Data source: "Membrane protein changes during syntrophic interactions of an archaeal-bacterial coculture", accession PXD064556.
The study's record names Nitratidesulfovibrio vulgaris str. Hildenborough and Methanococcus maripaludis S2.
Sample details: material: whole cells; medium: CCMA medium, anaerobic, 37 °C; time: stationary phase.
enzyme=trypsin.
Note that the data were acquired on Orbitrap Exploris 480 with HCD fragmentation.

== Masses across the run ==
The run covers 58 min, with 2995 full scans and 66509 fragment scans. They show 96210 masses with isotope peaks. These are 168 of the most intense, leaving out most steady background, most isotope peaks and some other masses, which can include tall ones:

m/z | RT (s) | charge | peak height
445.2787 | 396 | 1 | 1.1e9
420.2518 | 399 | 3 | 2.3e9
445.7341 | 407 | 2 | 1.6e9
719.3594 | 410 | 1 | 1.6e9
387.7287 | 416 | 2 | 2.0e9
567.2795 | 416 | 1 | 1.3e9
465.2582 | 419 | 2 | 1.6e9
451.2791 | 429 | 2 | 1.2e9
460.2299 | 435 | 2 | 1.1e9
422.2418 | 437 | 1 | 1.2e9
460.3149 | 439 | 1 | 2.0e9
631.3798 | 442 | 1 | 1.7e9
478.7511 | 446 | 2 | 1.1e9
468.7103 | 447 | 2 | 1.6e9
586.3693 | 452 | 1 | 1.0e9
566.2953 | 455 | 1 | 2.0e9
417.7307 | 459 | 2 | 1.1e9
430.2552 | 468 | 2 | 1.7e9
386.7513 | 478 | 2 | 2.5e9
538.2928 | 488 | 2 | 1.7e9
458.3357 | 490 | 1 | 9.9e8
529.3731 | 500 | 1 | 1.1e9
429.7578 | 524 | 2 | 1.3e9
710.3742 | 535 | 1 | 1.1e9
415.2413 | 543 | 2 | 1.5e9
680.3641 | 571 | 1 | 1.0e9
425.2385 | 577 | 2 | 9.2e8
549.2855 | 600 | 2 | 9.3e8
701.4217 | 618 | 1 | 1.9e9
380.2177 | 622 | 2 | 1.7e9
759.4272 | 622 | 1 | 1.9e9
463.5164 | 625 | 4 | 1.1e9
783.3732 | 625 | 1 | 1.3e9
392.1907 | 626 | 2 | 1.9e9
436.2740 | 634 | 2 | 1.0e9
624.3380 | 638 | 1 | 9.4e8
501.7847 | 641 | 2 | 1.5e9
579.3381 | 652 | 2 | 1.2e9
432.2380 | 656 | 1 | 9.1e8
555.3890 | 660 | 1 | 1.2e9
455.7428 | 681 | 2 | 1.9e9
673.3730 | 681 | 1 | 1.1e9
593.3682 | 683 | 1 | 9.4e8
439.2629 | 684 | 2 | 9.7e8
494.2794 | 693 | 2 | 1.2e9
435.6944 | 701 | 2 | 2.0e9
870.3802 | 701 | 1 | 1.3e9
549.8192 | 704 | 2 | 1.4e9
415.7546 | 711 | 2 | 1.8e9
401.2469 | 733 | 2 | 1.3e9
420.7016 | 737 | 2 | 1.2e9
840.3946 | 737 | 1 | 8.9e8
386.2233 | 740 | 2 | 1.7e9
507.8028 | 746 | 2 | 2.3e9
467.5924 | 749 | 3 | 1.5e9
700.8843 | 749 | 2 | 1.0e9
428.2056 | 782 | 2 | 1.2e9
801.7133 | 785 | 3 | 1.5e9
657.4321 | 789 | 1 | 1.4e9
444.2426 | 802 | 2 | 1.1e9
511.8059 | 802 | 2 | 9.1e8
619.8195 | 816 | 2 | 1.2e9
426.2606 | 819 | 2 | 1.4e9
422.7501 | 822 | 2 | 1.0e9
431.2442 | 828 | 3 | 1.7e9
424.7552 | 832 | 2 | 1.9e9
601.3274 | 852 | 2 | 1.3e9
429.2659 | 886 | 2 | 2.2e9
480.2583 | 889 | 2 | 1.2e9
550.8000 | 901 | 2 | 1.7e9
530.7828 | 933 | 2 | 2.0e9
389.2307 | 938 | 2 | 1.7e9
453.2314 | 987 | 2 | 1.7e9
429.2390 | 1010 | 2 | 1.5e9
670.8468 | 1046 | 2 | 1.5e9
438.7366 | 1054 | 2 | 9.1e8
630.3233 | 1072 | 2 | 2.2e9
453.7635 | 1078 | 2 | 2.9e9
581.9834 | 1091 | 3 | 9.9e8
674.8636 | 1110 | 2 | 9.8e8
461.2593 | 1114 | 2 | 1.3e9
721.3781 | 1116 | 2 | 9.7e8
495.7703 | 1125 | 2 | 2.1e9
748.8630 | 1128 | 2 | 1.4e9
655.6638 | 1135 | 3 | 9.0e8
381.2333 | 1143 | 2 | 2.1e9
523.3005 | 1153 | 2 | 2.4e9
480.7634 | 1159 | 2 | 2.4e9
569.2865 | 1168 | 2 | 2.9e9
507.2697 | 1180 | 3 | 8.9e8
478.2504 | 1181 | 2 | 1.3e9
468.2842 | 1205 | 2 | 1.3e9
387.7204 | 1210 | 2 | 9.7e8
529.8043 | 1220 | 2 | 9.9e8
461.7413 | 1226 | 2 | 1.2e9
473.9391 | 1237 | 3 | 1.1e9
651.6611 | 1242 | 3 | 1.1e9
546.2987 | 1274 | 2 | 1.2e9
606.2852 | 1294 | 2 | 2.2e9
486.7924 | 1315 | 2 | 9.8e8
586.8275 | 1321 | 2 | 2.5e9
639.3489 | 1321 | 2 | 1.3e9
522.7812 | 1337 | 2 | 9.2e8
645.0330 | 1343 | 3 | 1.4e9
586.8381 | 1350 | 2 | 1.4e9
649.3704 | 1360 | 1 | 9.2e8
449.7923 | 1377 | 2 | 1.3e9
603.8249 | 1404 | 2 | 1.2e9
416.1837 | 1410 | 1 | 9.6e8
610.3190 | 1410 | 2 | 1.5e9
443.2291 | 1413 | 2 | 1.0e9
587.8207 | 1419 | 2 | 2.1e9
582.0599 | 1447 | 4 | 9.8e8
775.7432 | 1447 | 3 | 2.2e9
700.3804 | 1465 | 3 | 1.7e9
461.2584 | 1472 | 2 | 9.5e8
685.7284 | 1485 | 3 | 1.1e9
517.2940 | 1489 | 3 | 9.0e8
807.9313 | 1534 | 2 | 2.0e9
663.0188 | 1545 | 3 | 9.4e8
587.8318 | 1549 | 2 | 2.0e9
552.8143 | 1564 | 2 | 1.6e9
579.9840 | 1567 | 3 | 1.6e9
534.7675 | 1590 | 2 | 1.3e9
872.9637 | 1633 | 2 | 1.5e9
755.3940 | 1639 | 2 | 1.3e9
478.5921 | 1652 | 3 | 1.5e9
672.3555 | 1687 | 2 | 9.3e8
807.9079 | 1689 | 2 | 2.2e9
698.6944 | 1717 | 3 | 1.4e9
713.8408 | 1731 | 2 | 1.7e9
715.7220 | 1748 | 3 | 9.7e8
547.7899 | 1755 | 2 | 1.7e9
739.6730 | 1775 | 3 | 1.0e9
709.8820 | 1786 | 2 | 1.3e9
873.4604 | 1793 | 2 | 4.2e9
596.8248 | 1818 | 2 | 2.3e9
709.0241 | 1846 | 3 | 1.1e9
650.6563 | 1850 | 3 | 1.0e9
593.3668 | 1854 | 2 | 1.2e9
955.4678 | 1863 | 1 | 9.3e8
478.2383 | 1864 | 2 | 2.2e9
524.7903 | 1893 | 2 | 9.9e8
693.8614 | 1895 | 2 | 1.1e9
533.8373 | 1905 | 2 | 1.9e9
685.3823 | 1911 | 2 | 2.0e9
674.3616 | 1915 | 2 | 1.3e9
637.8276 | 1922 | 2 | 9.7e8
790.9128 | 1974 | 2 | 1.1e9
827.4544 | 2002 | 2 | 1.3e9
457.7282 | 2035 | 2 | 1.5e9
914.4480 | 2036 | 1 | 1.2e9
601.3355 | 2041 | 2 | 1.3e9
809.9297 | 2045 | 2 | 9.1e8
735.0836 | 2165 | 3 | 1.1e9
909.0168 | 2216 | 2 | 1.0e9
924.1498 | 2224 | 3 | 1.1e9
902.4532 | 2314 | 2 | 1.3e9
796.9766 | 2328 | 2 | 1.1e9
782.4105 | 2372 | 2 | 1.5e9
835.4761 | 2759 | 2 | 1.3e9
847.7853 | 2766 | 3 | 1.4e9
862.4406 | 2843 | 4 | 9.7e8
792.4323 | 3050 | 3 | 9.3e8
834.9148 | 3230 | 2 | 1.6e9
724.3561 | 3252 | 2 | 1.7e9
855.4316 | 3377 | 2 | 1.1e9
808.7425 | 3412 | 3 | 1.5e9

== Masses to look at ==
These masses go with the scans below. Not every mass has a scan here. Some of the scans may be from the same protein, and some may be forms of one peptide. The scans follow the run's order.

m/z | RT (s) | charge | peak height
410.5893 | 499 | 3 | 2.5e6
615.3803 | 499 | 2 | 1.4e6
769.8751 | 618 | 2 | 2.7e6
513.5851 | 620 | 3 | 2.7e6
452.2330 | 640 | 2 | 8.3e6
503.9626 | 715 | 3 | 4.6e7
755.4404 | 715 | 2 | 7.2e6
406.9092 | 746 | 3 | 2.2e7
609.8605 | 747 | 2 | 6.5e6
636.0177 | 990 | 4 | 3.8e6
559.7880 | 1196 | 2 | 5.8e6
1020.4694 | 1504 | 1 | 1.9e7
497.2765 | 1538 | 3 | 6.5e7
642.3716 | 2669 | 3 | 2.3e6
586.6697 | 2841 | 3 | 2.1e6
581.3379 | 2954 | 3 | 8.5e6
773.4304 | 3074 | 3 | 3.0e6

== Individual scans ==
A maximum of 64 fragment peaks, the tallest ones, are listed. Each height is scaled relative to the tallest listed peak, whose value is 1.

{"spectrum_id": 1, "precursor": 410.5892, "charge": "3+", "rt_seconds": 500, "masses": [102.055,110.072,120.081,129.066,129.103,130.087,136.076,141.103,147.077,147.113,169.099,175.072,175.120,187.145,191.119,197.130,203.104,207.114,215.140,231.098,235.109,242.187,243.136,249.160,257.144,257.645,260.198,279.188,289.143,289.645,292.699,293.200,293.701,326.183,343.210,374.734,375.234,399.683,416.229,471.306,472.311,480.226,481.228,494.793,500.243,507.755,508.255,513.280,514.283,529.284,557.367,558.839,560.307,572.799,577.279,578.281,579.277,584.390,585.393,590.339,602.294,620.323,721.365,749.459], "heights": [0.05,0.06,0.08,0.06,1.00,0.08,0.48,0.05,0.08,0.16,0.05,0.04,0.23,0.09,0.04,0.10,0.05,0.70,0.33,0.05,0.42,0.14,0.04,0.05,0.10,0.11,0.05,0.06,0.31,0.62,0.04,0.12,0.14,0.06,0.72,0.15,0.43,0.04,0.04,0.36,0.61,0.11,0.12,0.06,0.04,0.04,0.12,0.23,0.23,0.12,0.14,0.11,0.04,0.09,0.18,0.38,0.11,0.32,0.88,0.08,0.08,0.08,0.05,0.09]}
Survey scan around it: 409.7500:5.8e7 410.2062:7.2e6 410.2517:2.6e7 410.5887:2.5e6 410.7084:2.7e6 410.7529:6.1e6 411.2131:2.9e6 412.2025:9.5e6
Peak identities: 129.103 is y1-H2O, 130.087 is y1-NH3, 147.113 is y1, 242.187 is b2, 260.198 is y2, 279.188 is y5(2+), 494.793 is y9(2+), 557.367 is y5, 558.839 is y10(2+)
ID: IKDTSKPVTLK
Posterior probability: 0.90
Source protein: Uncharacterized protein (MMP0370, Q6M0A1, Methanococcus maripaludis)

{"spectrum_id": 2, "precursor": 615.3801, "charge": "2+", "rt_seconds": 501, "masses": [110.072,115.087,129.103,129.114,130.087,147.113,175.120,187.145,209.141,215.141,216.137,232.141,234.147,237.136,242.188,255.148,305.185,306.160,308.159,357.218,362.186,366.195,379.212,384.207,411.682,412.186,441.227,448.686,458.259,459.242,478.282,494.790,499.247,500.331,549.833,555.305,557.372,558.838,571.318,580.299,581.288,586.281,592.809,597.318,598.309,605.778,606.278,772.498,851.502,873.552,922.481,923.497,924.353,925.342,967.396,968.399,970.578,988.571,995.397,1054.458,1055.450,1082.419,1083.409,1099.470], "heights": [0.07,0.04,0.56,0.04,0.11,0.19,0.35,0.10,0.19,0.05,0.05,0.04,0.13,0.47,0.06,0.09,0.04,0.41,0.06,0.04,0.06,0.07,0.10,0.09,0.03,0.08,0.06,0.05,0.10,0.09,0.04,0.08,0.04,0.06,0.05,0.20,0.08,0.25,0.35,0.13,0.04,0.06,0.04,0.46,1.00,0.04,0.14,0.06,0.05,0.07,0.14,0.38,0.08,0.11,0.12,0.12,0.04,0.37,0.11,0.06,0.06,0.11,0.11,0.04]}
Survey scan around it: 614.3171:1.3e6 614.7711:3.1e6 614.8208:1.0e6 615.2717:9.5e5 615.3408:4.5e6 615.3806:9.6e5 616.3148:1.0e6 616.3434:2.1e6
The same neutral mass as scan 1, in a different charge state and at about the same time. Shared peaks include scan 1's b2, y1, y5, y9(2+) and y10(2+).
Peak identities: 129.103 is y1-H2O, 130.087 is y1-NH3, 147.113 is y1, 242.188 is b2, 357.218 is b3, 458.259 is b4, 494.790 is y9(2+), 549.833 is y10-H2O(2+), 557.372 is y5, 558.838 is y10(2+), 772.498 is y7, 851.502 is b8-H2O, 873.552 is y8, 988.571 is y9
ID: IKDTSKPVTLK
Posterior probability: 0.99
Source protein: Uncharacterized protein (MMP0370, Q6M0A1, Methanococcus maripaludis)

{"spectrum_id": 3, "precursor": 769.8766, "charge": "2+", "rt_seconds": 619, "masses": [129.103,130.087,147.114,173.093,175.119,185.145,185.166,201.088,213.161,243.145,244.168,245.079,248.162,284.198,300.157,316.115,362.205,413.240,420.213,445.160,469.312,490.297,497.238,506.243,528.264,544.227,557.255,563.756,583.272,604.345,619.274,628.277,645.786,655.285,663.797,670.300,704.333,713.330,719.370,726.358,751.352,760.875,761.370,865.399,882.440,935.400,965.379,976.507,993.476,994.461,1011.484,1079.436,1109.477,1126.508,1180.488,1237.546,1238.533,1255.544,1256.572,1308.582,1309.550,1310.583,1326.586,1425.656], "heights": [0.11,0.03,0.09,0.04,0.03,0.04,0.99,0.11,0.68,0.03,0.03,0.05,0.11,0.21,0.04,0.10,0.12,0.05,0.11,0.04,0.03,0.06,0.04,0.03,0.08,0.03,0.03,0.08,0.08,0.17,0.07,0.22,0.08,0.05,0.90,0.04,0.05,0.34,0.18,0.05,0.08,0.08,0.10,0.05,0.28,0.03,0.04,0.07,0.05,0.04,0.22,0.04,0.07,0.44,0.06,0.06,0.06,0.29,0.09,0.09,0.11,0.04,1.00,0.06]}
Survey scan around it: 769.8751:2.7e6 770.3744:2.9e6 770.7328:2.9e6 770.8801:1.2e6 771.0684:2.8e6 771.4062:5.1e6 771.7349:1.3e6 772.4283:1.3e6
Peak identities: 129.103 is y1-H2O, 130.087 is y1-NH3, 147.114 is y1, 173.093 is internal-AE-CO, 185.166 is a2, 201.088 is internal-AE, 213.161 is b2, 243.145 is internal-NK, 245.079 is internal-ED, 248.162 is y2, 284.198 is b3, 300.157 is internal-VAE, 316.115 is internal-AED, 362.205 is y3, 413.240 is b4, 445.160 is internal-AEDE, 490.297 is y4, 497.238 is y8-H2O(2+), 506.243 is y8(2+), 528.264 is b5, 563.756 is y9(2+), 604.345 is y5, 619.274 is y10-H2O(2+), 628.277 is y10(2+), 655.285 is y11-NH3(2+), 663.797 is y11(2+), 704.333 is y12-H2O(2+), 713.330 is y12(2+), 719.370 is y6, 760.875 is parent-H2O(2+), 761.370 is parent-H2O(2+) M+1, 882.440 is y7, 935.400 is b8, 993.476 is y8-H2O, 994.461 is y8-NH3, 1011.484 is y8, 1109.477 is y9-NH3, 1126.508 is y9, 1237.546 is y10-H2O, 1238.533 is y10-NH3, 1255.544 is y10, 1308.582 is y11-H2O, 1309.550 is y11-NH3, 1326.586 is y11, 1425.656 is y12
ID: IVAEDEYDNKNTK
Posterior probability: 0.99
Source protein: Uncharacterized protein (MMP0370, Q6M0A1, Methanococcus maripaludis)

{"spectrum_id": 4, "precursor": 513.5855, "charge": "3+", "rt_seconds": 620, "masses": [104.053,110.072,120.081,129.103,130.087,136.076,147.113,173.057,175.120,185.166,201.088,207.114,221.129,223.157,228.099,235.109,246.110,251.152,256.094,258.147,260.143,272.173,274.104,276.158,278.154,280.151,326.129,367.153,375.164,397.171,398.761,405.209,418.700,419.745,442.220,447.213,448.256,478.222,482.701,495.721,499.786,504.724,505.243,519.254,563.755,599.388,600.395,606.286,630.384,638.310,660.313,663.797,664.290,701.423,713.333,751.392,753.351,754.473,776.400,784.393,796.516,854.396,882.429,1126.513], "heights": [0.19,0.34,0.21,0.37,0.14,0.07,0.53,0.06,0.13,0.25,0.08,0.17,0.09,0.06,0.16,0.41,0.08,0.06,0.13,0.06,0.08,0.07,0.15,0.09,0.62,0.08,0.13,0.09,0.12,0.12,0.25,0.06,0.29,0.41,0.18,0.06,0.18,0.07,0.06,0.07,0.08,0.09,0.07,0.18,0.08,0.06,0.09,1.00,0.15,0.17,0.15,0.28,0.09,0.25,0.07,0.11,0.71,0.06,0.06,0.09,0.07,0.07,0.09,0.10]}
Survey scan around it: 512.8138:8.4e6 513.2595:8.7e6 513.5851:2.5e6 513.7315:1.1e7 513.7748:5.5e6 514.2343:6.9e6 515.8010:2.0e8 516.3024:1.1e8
Same neutral mass as scan 3, in a different charge state and at about the same time. The peaks in common include scan 3's y1, y7, y9, y9(2+), y11(2+) and y12(2+).
Peak identities: 129.103 is y1-H2O, 130.087 is y1-NH3, 136.076 is imm. Y, 147.113 is y1, 185.166 is a2, 563.755 is y9(2+), 663.797 is y11(2+), 713.333 is y12(2+), 882.429 is y7, 1126.513 is y9
ID: IVAEDEYDNKNTK
Posterior probability: 0.90
Source protein: Uncharacterized protein (MMP0370, Q6M0A1, Methanococcus maripaludis)
Probable co-eluting peptide: DGTFSNTER/2 at m/z 513.73, with 173.057 is b2, 175.120 is y1, 274.104 is b3, 405.209 is y3, 519.254 is y4, 606.286 is y5, 753.351 is y6

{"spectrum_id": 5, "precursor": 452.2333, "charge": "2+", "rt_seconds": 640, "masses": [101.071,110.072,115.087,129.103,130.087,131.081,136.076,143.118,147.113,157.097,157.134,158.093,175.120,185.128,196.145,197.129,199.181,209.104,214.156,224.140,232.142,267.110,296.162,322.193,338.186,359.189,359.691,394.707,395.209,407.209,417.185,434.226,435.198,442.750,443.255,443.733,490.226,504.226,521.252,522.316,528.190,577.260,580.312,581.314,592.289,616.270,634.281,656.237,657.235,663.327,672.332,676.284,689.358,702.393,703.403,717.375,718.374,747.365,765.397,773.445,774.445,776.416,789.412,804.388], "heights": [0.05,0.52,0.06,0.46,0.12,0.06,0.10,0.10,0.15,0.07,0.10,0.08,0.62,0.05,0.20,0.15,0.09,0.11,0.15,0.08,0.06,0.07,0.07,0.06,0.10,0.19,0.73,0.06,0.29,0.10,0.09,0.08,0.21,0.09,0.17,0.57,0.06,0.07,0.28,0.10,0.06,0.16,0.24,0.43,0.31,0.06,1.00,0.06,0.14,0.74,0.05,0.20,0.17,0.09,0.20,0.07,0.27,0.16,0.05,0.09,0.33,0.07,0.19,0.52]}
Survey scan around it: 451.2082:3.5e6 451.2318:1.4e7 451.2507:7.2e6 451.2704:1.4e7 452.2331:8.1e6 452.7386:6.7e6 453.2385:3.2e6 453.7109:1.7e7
Peak identities: 129.103 is a2, 157.097 is b2, 158.093 is y1-NH3, 175.120 is y1, 232.142 is y2, 490.226 is y4, 577.260 is y5, 616.270 is y6-H2O, 634.281 is y6, 747.365 is y7, 804.388 is y8
ID: VGIGSEEGR
Posterior probability: 0.99
Source protein: histidine kinase (DVU_0737, Q72E42, Nitratidesulfovibrio vulgaris)

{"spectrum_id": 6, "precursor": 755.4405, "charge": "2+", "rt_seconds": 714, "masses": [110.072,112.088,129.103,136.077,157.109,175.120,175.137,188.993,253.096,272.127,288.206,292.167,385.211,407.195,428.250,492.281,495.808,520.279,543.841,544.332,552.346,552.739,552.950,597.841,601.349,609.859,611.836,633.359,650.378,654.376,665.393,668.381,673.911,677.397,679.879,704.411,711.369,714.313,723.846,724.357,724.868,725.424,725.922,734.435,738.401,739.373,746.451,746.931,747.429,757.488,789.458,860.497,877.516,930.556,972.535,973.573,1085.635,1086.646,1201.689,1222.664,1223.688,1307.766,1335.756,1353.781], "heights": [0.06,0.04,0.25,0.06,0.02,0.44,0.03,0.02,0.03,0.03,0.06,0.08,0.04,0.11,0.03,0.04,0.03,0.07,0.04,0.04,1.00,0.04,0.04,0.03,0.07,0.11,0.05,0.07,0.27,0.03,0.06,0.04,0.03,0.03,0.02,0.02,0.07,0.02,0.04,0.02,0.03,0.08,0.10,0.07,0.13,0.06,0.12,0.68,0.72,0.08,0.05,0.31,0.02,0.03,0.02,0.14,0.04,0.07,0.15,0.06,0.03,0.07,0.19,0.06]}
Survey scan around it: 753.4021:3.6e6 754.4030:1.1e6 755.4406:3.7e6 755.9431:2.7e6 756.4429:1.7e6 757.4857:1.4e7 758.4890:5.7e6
Peak identities: 110.072 is imm. H, 112.088 is imm. R-NH3, 136.077 is imm. Y, 157.109 is y1-H2O, 175.120 is y1, 288.206 is y2, 292.167 is b2, 407.195 is b3, 492.281 is a4, 495.808 is y8(2+), 520.279 is b4, 543.841 is y9-NH3(2+), 552.346 is y9(2+), 601.349 is y10-NH3(2+), 609.859 is y10(2+), 611.836 is b10(2+), 633.359 is b5, 650.378 is y5, 665.393 is y11-NH3(2+), 668.381 is b11(2+), 673.911 is y11(2+), 704.411 is b6, 746.931 is parent-NH3(2+), 747.429 is parent-NH3(2+) M+1, 789.458 is y6-NH3, 860.497 is b7, 877.516 is y7, 973.573 is y8-NH3, 1086.646 is y9-NH3, 1201.689 is y10-NH3, 1222.664 is b10, 1307.766 is a11, 1335.756 is b11
ID: YKDIIARPQHLR
Posterior probability: 0.99
Source protein: Large ribosomal subunit protein eL21 (rpl21e, Q6M125, Methanococcus maripaludis)

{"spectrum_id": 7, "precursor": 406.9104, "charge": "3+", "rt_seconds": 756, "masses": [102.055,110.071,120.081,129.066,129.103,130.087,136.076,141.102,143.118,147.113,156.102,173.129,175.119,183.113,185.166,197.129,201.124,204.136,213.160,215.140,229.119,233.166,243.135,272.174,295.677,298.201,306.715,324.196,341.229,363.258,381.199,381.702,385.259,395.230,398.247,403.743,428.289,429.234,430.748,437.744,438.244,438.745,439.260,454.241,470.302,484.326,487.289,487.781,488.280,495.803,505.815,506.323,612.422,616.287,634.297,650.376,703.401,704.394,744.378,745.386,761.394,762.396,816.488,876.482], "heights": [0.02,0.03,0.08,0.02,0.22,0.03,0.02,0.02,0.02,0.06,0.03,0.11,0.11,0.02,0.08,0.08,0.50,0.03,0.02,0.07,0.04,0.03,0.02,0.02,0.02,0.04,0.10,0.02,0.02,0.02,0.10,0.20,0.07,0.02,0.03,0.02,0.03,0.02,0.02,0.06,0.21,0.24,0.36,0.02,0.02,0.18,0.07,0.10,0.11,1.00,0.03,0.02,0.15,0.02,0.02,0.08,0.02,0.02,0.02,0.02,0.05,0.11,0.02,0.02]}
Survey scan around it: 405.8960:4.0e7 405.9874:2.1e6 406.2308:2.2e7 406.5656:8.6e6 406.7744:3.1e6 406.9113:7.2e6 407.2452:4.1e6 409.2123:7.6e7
Against scan 6, the neutral mass is about 291.16 Da lighter. The peaks in common include that scan's y1, y5 and y8(2+). Shifted by that mass: that scan's b4 to 229.119 (b2 here).
Peak identities: 110.071 is imm. H, 175.119 is y1, 201.124 is a2, 229.119 is b2, 324.196 is b3-H2O, 341.229 is internal-IAR, 395.230 is b4-H2O, 403.743 is y6(2+), 430.748 is y7-NH3(2+), 439.260 is y7(2+), 487.289 is y8-NH3(2+), 495.803 is y8(2+), 650.376 is y5
ID: DIIARPQHLR
Posterior probability: 0.99
Source protein: Large ribosomal subunit protein eL21 (rpl21e, Q6M125, Methanococcus maripaludis)
Probable co-eluting peptide: SLKVLPR/2 at m/z 406.77, with 272.174 is y2, 385.259 is y3, 428.289 is b4, 484.326 is y4, 612.422 is y5

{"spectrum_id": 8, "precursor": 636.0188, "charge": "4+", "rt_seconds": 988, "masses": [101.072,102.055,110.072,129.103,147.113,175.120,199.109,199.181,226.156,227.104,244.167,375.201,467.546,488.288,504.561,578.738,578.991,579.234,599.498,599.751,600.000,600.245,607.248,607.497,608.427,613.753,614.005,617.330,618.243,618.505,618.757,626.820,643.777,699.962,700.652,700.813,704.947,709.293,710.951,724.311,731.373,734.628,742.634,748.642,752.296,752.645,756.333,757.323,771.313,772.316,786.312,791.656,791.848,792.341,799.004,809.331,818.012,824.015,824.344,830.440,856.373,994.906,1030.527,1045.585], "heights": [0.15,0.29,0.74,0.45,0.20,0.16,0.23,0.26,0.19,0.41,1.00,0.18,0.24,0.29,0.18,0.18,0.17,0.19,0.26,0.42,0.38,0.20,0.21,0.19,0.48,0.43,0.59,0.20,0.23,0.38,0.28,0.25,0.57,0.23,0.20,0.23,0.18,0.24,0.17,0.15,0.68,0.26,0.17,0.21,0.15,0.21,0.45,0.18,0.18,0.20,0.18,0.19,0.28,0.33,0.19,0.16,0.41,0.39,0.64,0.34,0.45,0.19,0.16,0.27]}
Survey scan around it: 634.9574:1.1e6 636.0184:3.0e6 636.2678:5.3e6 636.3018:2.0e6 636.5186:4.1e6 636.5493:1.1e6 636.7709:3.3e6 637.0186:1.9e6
Peak identities: none made
ID: unassigned

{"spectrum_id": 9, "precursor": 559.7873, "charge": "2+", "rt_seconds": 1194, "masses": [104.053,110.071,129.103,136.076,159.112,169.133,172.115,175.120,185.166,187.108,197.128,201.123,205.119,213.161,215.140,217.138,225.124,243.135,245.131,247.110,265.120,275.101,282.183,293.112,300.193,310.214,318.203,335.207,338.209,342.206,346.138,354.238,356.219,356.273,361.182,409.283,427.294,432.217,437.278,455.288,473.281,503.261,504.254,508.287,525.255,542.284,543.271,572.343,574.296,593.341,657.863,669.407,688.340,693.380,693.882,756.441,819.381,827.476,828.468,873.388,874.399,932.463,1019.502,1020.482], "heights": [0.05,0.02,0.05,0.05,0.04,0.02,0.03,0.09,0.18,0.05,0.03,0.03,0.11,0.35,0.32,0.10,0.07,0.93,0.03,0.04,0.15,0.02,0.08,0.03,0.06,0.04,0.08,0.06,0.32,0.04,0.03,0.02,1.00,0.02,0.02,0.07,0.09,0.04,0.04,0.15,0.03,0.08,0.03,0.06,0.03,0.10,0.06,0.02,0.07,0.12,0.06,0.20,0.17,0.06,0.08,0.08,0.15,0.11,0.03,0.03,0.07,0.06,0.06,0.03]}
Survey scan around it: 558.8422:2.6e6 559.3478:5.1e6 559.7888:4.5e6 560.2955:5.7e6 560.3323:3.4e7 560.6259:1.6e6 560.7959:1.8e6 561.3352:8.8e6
Peak identities: 104.053 is imm. M, 159.112 is a2, 175.120 is y1, 187.108 is b2, 282.183 is b3-H2O, 300.193 is b3, 361.182 is y3, 432.217 is y4, 503.261 is y5, 574.296 is y6, 688.340 is y7, 819.381 is y8, 932.463 is y9, 1019.502 is y10
ID: VSLMNAAAGER
Posterior probability: 0.90
Source protein: histidine kinase (DVU_0737, Q72E42, Nitratidesulfovibrio vulgaris)

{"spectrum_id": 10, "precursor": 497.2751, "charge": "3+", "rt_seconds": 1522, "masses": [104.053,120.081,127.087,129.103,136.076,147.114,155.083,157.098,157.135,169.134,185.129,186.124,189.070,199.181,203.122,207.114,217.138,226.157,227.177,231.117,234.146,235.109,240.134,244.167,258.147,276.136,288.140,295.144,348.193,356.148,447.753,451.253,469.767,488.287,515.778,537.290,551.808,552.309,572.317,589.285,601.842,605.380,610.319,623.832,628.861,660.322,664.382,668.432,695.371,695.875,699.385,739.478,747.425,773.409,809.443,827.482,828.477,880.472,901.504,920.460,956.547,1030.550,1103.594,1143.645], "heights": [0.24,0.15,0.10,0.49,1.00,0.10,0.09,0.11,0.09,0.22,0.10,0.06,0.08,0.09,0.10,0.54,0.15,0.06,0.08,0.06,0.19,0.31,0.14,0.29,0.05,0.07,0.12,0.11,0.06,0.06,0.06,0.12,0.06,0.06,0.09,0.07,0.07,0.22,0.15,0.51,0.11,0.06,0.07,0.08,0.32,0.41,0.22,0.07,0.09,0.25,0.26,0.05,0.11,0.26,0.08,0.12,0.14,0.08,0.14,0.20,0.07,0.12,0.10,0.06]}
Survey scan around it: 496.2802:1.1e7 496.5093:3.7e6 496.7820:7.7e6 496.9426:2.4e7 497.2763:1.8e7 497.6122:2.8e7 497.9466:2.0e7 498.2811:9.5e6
Peak identities: 104.053 is imm. M, 120.081 is imm. F, 129.103 is a2, 147.114 is y1, 157.098 is b2, 226.157 is y2-H2O, 244.167 is y2, 288.140 is b3, 469.767 is y8-NH3(2+), 488.287 is y4, 551.808 is y9(2+), 552.309 is y9(2+) M+1, 695.371 is y12(2+), 695.875 is y12(2+) M+1, 699.385 is y6, 773.409 is b7-NH3, 827.482 is y7
ID: VGMVFQKPNPFPK at M+1
Posterior probability: 0.90
Source protein: Phosphate import ATP-binding protein PstB (pstB, Q72D46, Nitratidesulfovibrio vulgaris)

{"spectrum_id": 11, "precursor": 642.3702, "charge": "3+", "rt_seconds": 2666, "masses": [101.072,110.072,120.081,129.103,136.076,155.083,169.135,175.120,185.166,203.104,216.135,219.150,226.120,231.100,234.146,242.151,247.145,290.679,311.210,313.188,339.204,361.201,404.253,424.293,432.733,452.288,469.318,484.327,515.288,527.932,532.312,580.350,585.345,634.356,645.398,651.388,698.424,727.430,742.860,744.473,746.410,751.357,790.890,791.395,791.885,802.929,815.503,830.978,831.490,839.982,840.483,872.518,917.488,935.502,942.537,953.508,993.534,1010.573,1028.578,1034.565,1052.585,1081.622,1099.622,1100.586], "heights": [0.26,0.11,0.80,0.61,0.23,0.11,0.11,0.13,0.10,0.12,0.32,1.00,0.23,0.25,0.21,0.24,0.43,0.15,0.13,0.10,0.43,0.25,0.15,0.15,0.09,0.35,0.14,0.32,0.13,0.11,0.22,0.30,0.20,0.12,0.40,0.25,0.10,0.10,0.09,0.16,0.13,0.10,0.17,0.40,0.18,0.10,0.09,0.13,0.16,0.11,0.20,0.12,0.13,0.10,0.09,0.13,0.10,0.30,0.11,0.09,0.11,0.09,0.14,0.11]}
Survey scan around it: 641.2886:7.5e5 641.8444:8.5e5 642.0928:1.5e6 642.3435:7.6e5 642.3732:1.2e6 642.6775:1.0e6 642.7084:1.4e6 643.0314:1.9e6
Peak identities: none made
ID: unassigned

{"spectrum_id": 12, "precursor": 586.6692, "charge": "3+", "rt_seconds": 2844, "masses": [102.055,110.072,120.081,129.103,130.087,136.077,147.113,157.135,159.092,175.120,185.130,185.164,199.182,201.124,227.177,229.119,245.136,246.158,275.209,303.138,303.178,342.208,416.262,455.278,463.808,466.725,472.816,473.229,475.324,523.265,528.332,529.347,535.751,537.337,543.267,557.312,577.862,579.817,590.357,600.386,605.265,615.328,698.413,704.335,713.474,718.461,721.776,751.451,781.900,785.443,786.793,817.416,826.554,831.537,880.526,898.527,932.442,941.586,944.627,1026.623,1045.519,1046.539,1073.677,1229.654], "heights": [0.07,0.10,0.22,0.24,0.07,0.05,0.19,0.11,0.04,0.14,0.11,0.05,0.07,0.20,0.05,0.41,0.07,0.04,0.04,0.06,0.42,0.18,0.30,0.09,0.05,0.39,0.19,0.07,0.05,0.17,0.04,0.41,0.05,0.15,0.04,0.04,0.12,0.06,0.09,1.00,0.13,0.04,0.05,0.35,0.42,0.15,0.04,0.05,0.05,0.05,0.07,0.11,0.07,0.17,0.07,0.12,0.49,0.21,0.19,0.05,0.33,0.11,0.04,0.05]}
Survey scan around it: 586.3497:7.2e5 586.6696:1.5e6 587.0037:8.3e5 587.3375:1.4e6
Peak identities: 102.055 is imm. E, 157.135 is internal-IA-CO, 175.120 is y1, 185.130 is internal-IA, 199.182 is internal-LI-CO, 201.124 is internal-ID-CO, 227.177 is internal-LI, 229.119 is internal-ID, 246.158 is y2, 303.138 is b5(2+), 303.178 is y3, 416.262 is y4, 466.725 is b8(2+), 523.265 is b9(2+), 529.347 is y5, 579.817 is b10(2+), 600.386 is y6, 605.265 is b5, 615.328 is b11(2+), 704.335 is b6, 713.474 is y7, 817.416 is b7, 826.554 is y8, 932.442 is b8, 941.586 is y9, 1045.519 is b9, 1229.654 is b11
ID: M[Oxidation]KEEAVIDLIALLGAR
Posterior probability: 0.99
Source protein: Competence/damage-inducible protein CinA protein, truncation (DVU_1033, Q72D96, Nitratidesulfovibrio vulgaris)

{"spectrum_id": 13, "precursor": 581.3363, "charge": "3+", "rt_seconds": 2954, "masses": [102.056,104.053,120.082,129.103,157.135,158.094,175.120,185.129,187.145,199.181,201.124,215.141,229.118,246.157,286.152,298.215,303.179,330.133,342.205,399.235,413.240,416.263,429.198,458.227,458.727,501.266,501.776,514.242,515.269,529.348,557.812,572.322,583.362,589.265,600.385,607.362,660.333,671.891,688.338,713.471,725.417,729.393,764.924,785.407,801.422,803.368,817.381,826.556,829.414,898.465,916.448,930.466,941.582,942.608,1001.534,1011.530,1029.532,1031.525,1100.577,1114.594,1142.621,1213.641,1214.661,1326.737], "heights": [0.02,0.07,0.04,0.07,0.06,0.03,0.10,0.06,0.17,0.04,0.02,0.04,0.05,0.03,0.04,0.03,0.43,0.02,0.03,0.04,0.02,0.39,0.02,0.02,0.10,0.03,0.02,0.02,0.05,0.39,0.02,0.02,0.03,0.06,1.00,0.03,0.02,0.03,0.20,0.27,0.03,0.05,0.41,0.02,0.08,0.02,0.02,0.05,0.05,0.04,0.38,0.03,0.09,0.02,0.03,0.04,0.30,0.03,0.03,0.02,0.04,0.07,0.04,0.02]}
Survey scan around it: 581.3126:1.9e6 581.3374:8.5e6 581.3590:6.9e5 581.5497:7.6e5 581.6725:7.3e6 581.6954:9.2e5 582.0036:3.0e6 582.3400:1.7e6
Against scan 12, the neutral mass is about 16.00 Da lighter. Recurring here: scan 12's y2, y3, y4, y5, y6, y7, y8 and y9. Shifted by that mass, divided by the ion's charge: scan 12's b5 to 589.265, b6 to 688.338, b7 to 801.422, b8 to 916.448, b8(2+) to 458.727.
Peak identities: 102.056 is imm. E, 104.053 is imm. M, 157.135 is internal-IA-CO, 158.094 is y1-NH3, 175.120 is y1, 185.129 is internal-IA, 201.124 is internal-ID-CO, 229.118 is internal-ID, 246.157 is y2, 286.152 is y3-NH3, 298.215 is internal-LIA, 303.179 is y3, 330.133 is internal-EEA, 342.205 is internal-IDL, 399.235 is y4-NH3, 413.240 is internal-EAVI, 416.263 is y4, 429.198 is internal-EEAV, 458.227 is internal-KEEA, 458.727 is b8(2+), 515.269 is b9(2+), 529.348 is y5, 583.362 is y6-NH3, 589.265 is b5, 600.385 is y6, 688.338 is b6, 713.471 is y7, 801.422 is b7, 826.556 is y8, 916.448 is b8, 941.582 is y9, 1001.534 is a9, 1011.530 is b9-H2O, 1029.532 is b9, 1142.621 is b10, 1326.737 is b12
ID: MKEEAVIDLIALLGAR
Posterior probability: 0.98
Source protein: Competence/damage-inducible protein CinA protein, truncation (DVU_1033, Q72D96, Nitratidesulfovibrio vulgaris)

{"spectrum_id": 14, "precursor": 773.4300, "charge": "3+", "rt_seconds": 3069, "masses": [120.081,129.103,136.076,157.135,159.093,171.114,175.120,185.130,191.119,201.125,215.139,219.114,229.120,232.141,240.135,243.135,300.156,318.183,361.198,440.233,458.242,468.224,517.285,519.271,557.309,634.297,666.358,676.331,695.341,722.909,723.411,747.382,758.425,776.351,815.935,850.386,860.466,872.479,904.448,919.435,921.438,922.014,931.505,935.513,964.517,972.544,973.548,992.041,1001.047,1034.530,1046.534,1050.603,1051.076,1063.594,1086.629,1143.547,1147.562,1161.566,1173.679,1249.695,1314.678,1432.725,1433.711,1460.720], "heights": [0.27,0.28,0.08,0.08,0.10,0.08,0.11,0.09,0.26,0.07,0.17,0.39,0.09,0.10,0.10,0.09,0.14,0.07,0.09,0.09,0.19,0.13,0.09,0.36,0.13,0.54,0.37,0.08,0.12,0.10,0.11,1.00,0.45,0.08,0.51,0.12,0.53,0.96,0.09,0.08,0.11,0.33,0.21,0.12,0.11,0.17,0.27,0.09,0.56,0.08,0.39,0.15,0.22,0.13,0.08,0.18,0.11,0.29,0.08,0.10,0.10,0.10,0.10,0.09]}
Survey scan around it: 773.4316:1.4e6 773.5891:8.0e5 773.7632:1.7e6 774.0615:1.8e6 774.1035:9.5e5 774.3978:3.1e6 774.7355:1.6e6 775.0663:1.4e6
Peak identities: 120.081 is imm. F, 157.135 is internal-AI-CO, 175.120 is y1, 185.130 is internal-AI, 191.119 is a2, 201.125 is internal-TV, 219.114 is b2, 229.120 is internal-ID, 232.141 is y2, 300.156 is internal-IDA, 318.183 is b3, 458.242 is b5-H2O, 517.285 is y4, 557.309 is b6-H2O, 666.358 is y12(2+), 722.909 is y13(2+), 723.411 is y13(2+) M+1, 758.425 is y14(2+), 815.935 is y15(2+), 872.479 is y16(2+), 922.014 is y17(2+), 972.544 is y18(2+), 992.041 is y19-H2O(2+), 1001.047 is y19(2+), 1314.678 is y12-NH3
ID: AFVGTVIDAIPSALFALDREGR
Posterior probability: 0.99
Source protein: histidine kinase (DVU_0737, Q72E42, Nitratidesulfovibrio vulgaris)

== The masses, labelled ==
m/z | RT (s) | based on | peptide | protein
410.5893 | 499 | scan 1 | IKDTSKPVTLK | Uncharacterized protein (Q6M0A1)
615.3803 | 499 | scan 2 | IKDTSKPVTLK | Uncharacterized protein (Q6M0A1)
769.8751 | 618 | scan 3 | IVAEDEYDNKNTK | Uncharacterized protein (Q6M0A1)
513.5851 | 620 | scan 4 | IVAEDEYDNKNTK | Uncharacterized protein (Q6M0A1)
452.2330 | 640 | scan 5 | VGIGSEEGR | histidine kinase (Q72E42)
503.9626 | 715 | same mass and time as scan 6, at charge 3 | YKDIIARPQHLR | rpl21e
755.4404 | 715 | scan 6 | YKDIIARPQHLR | rpl21e
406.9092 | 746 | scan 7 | DIIARPQHLR | rpl21e
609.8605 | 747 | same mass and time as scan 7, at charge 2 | DIIARPQHLR | rpl21e
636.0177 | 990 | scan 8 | unknown | -
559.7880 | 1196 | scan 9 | VSLMNAAAGER | histidine kinase (Q72E42)
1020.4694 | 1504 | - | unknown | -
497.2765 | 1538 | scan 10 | VGMVFQKPNPFPK at M+1 | pstB
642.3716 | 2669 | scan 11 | unknown | -
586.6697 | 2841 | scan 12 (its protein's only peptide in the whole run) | M[Oxidation]KEEAVIDLIALLGAR | Competence/damage-inducible protein CinA protein, truncation (Q72D96) (rests on one peptide)
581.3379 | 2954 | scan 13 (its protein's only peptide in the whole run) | MKEEAVIDLIALLGAR | Competence/damage-inducible protein CinA protein, truncation (Q72D96) (rests on one peptide)
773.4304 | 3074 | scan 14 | AFVGTVIDAIPSALFALDREGR | histidine kinase (Q72E42)

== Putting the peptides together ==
- Scans 1, 2, 3 and 4: 2 peptides of Uncharacterized protein (MMP0370, Q6M0A1, Methanococcus maripaludis). These scans cover residues 134-144 and 275-287 of its 468 residues.
- Scans 5, 9 and 14: 3 peptides of histidine kinase (DVU_0737, Q72E42, Nitratidesulfovibrio vulgaris). These scans cover residues 355-396 of its 746 residues.
- Scans 6 and 7: 2 peptides of Large ribosomal subunit protein eL21 (rpl21e, Q6M125, Methanococcus maripaludis). These scans cover residues 82-93 of its 97 residues.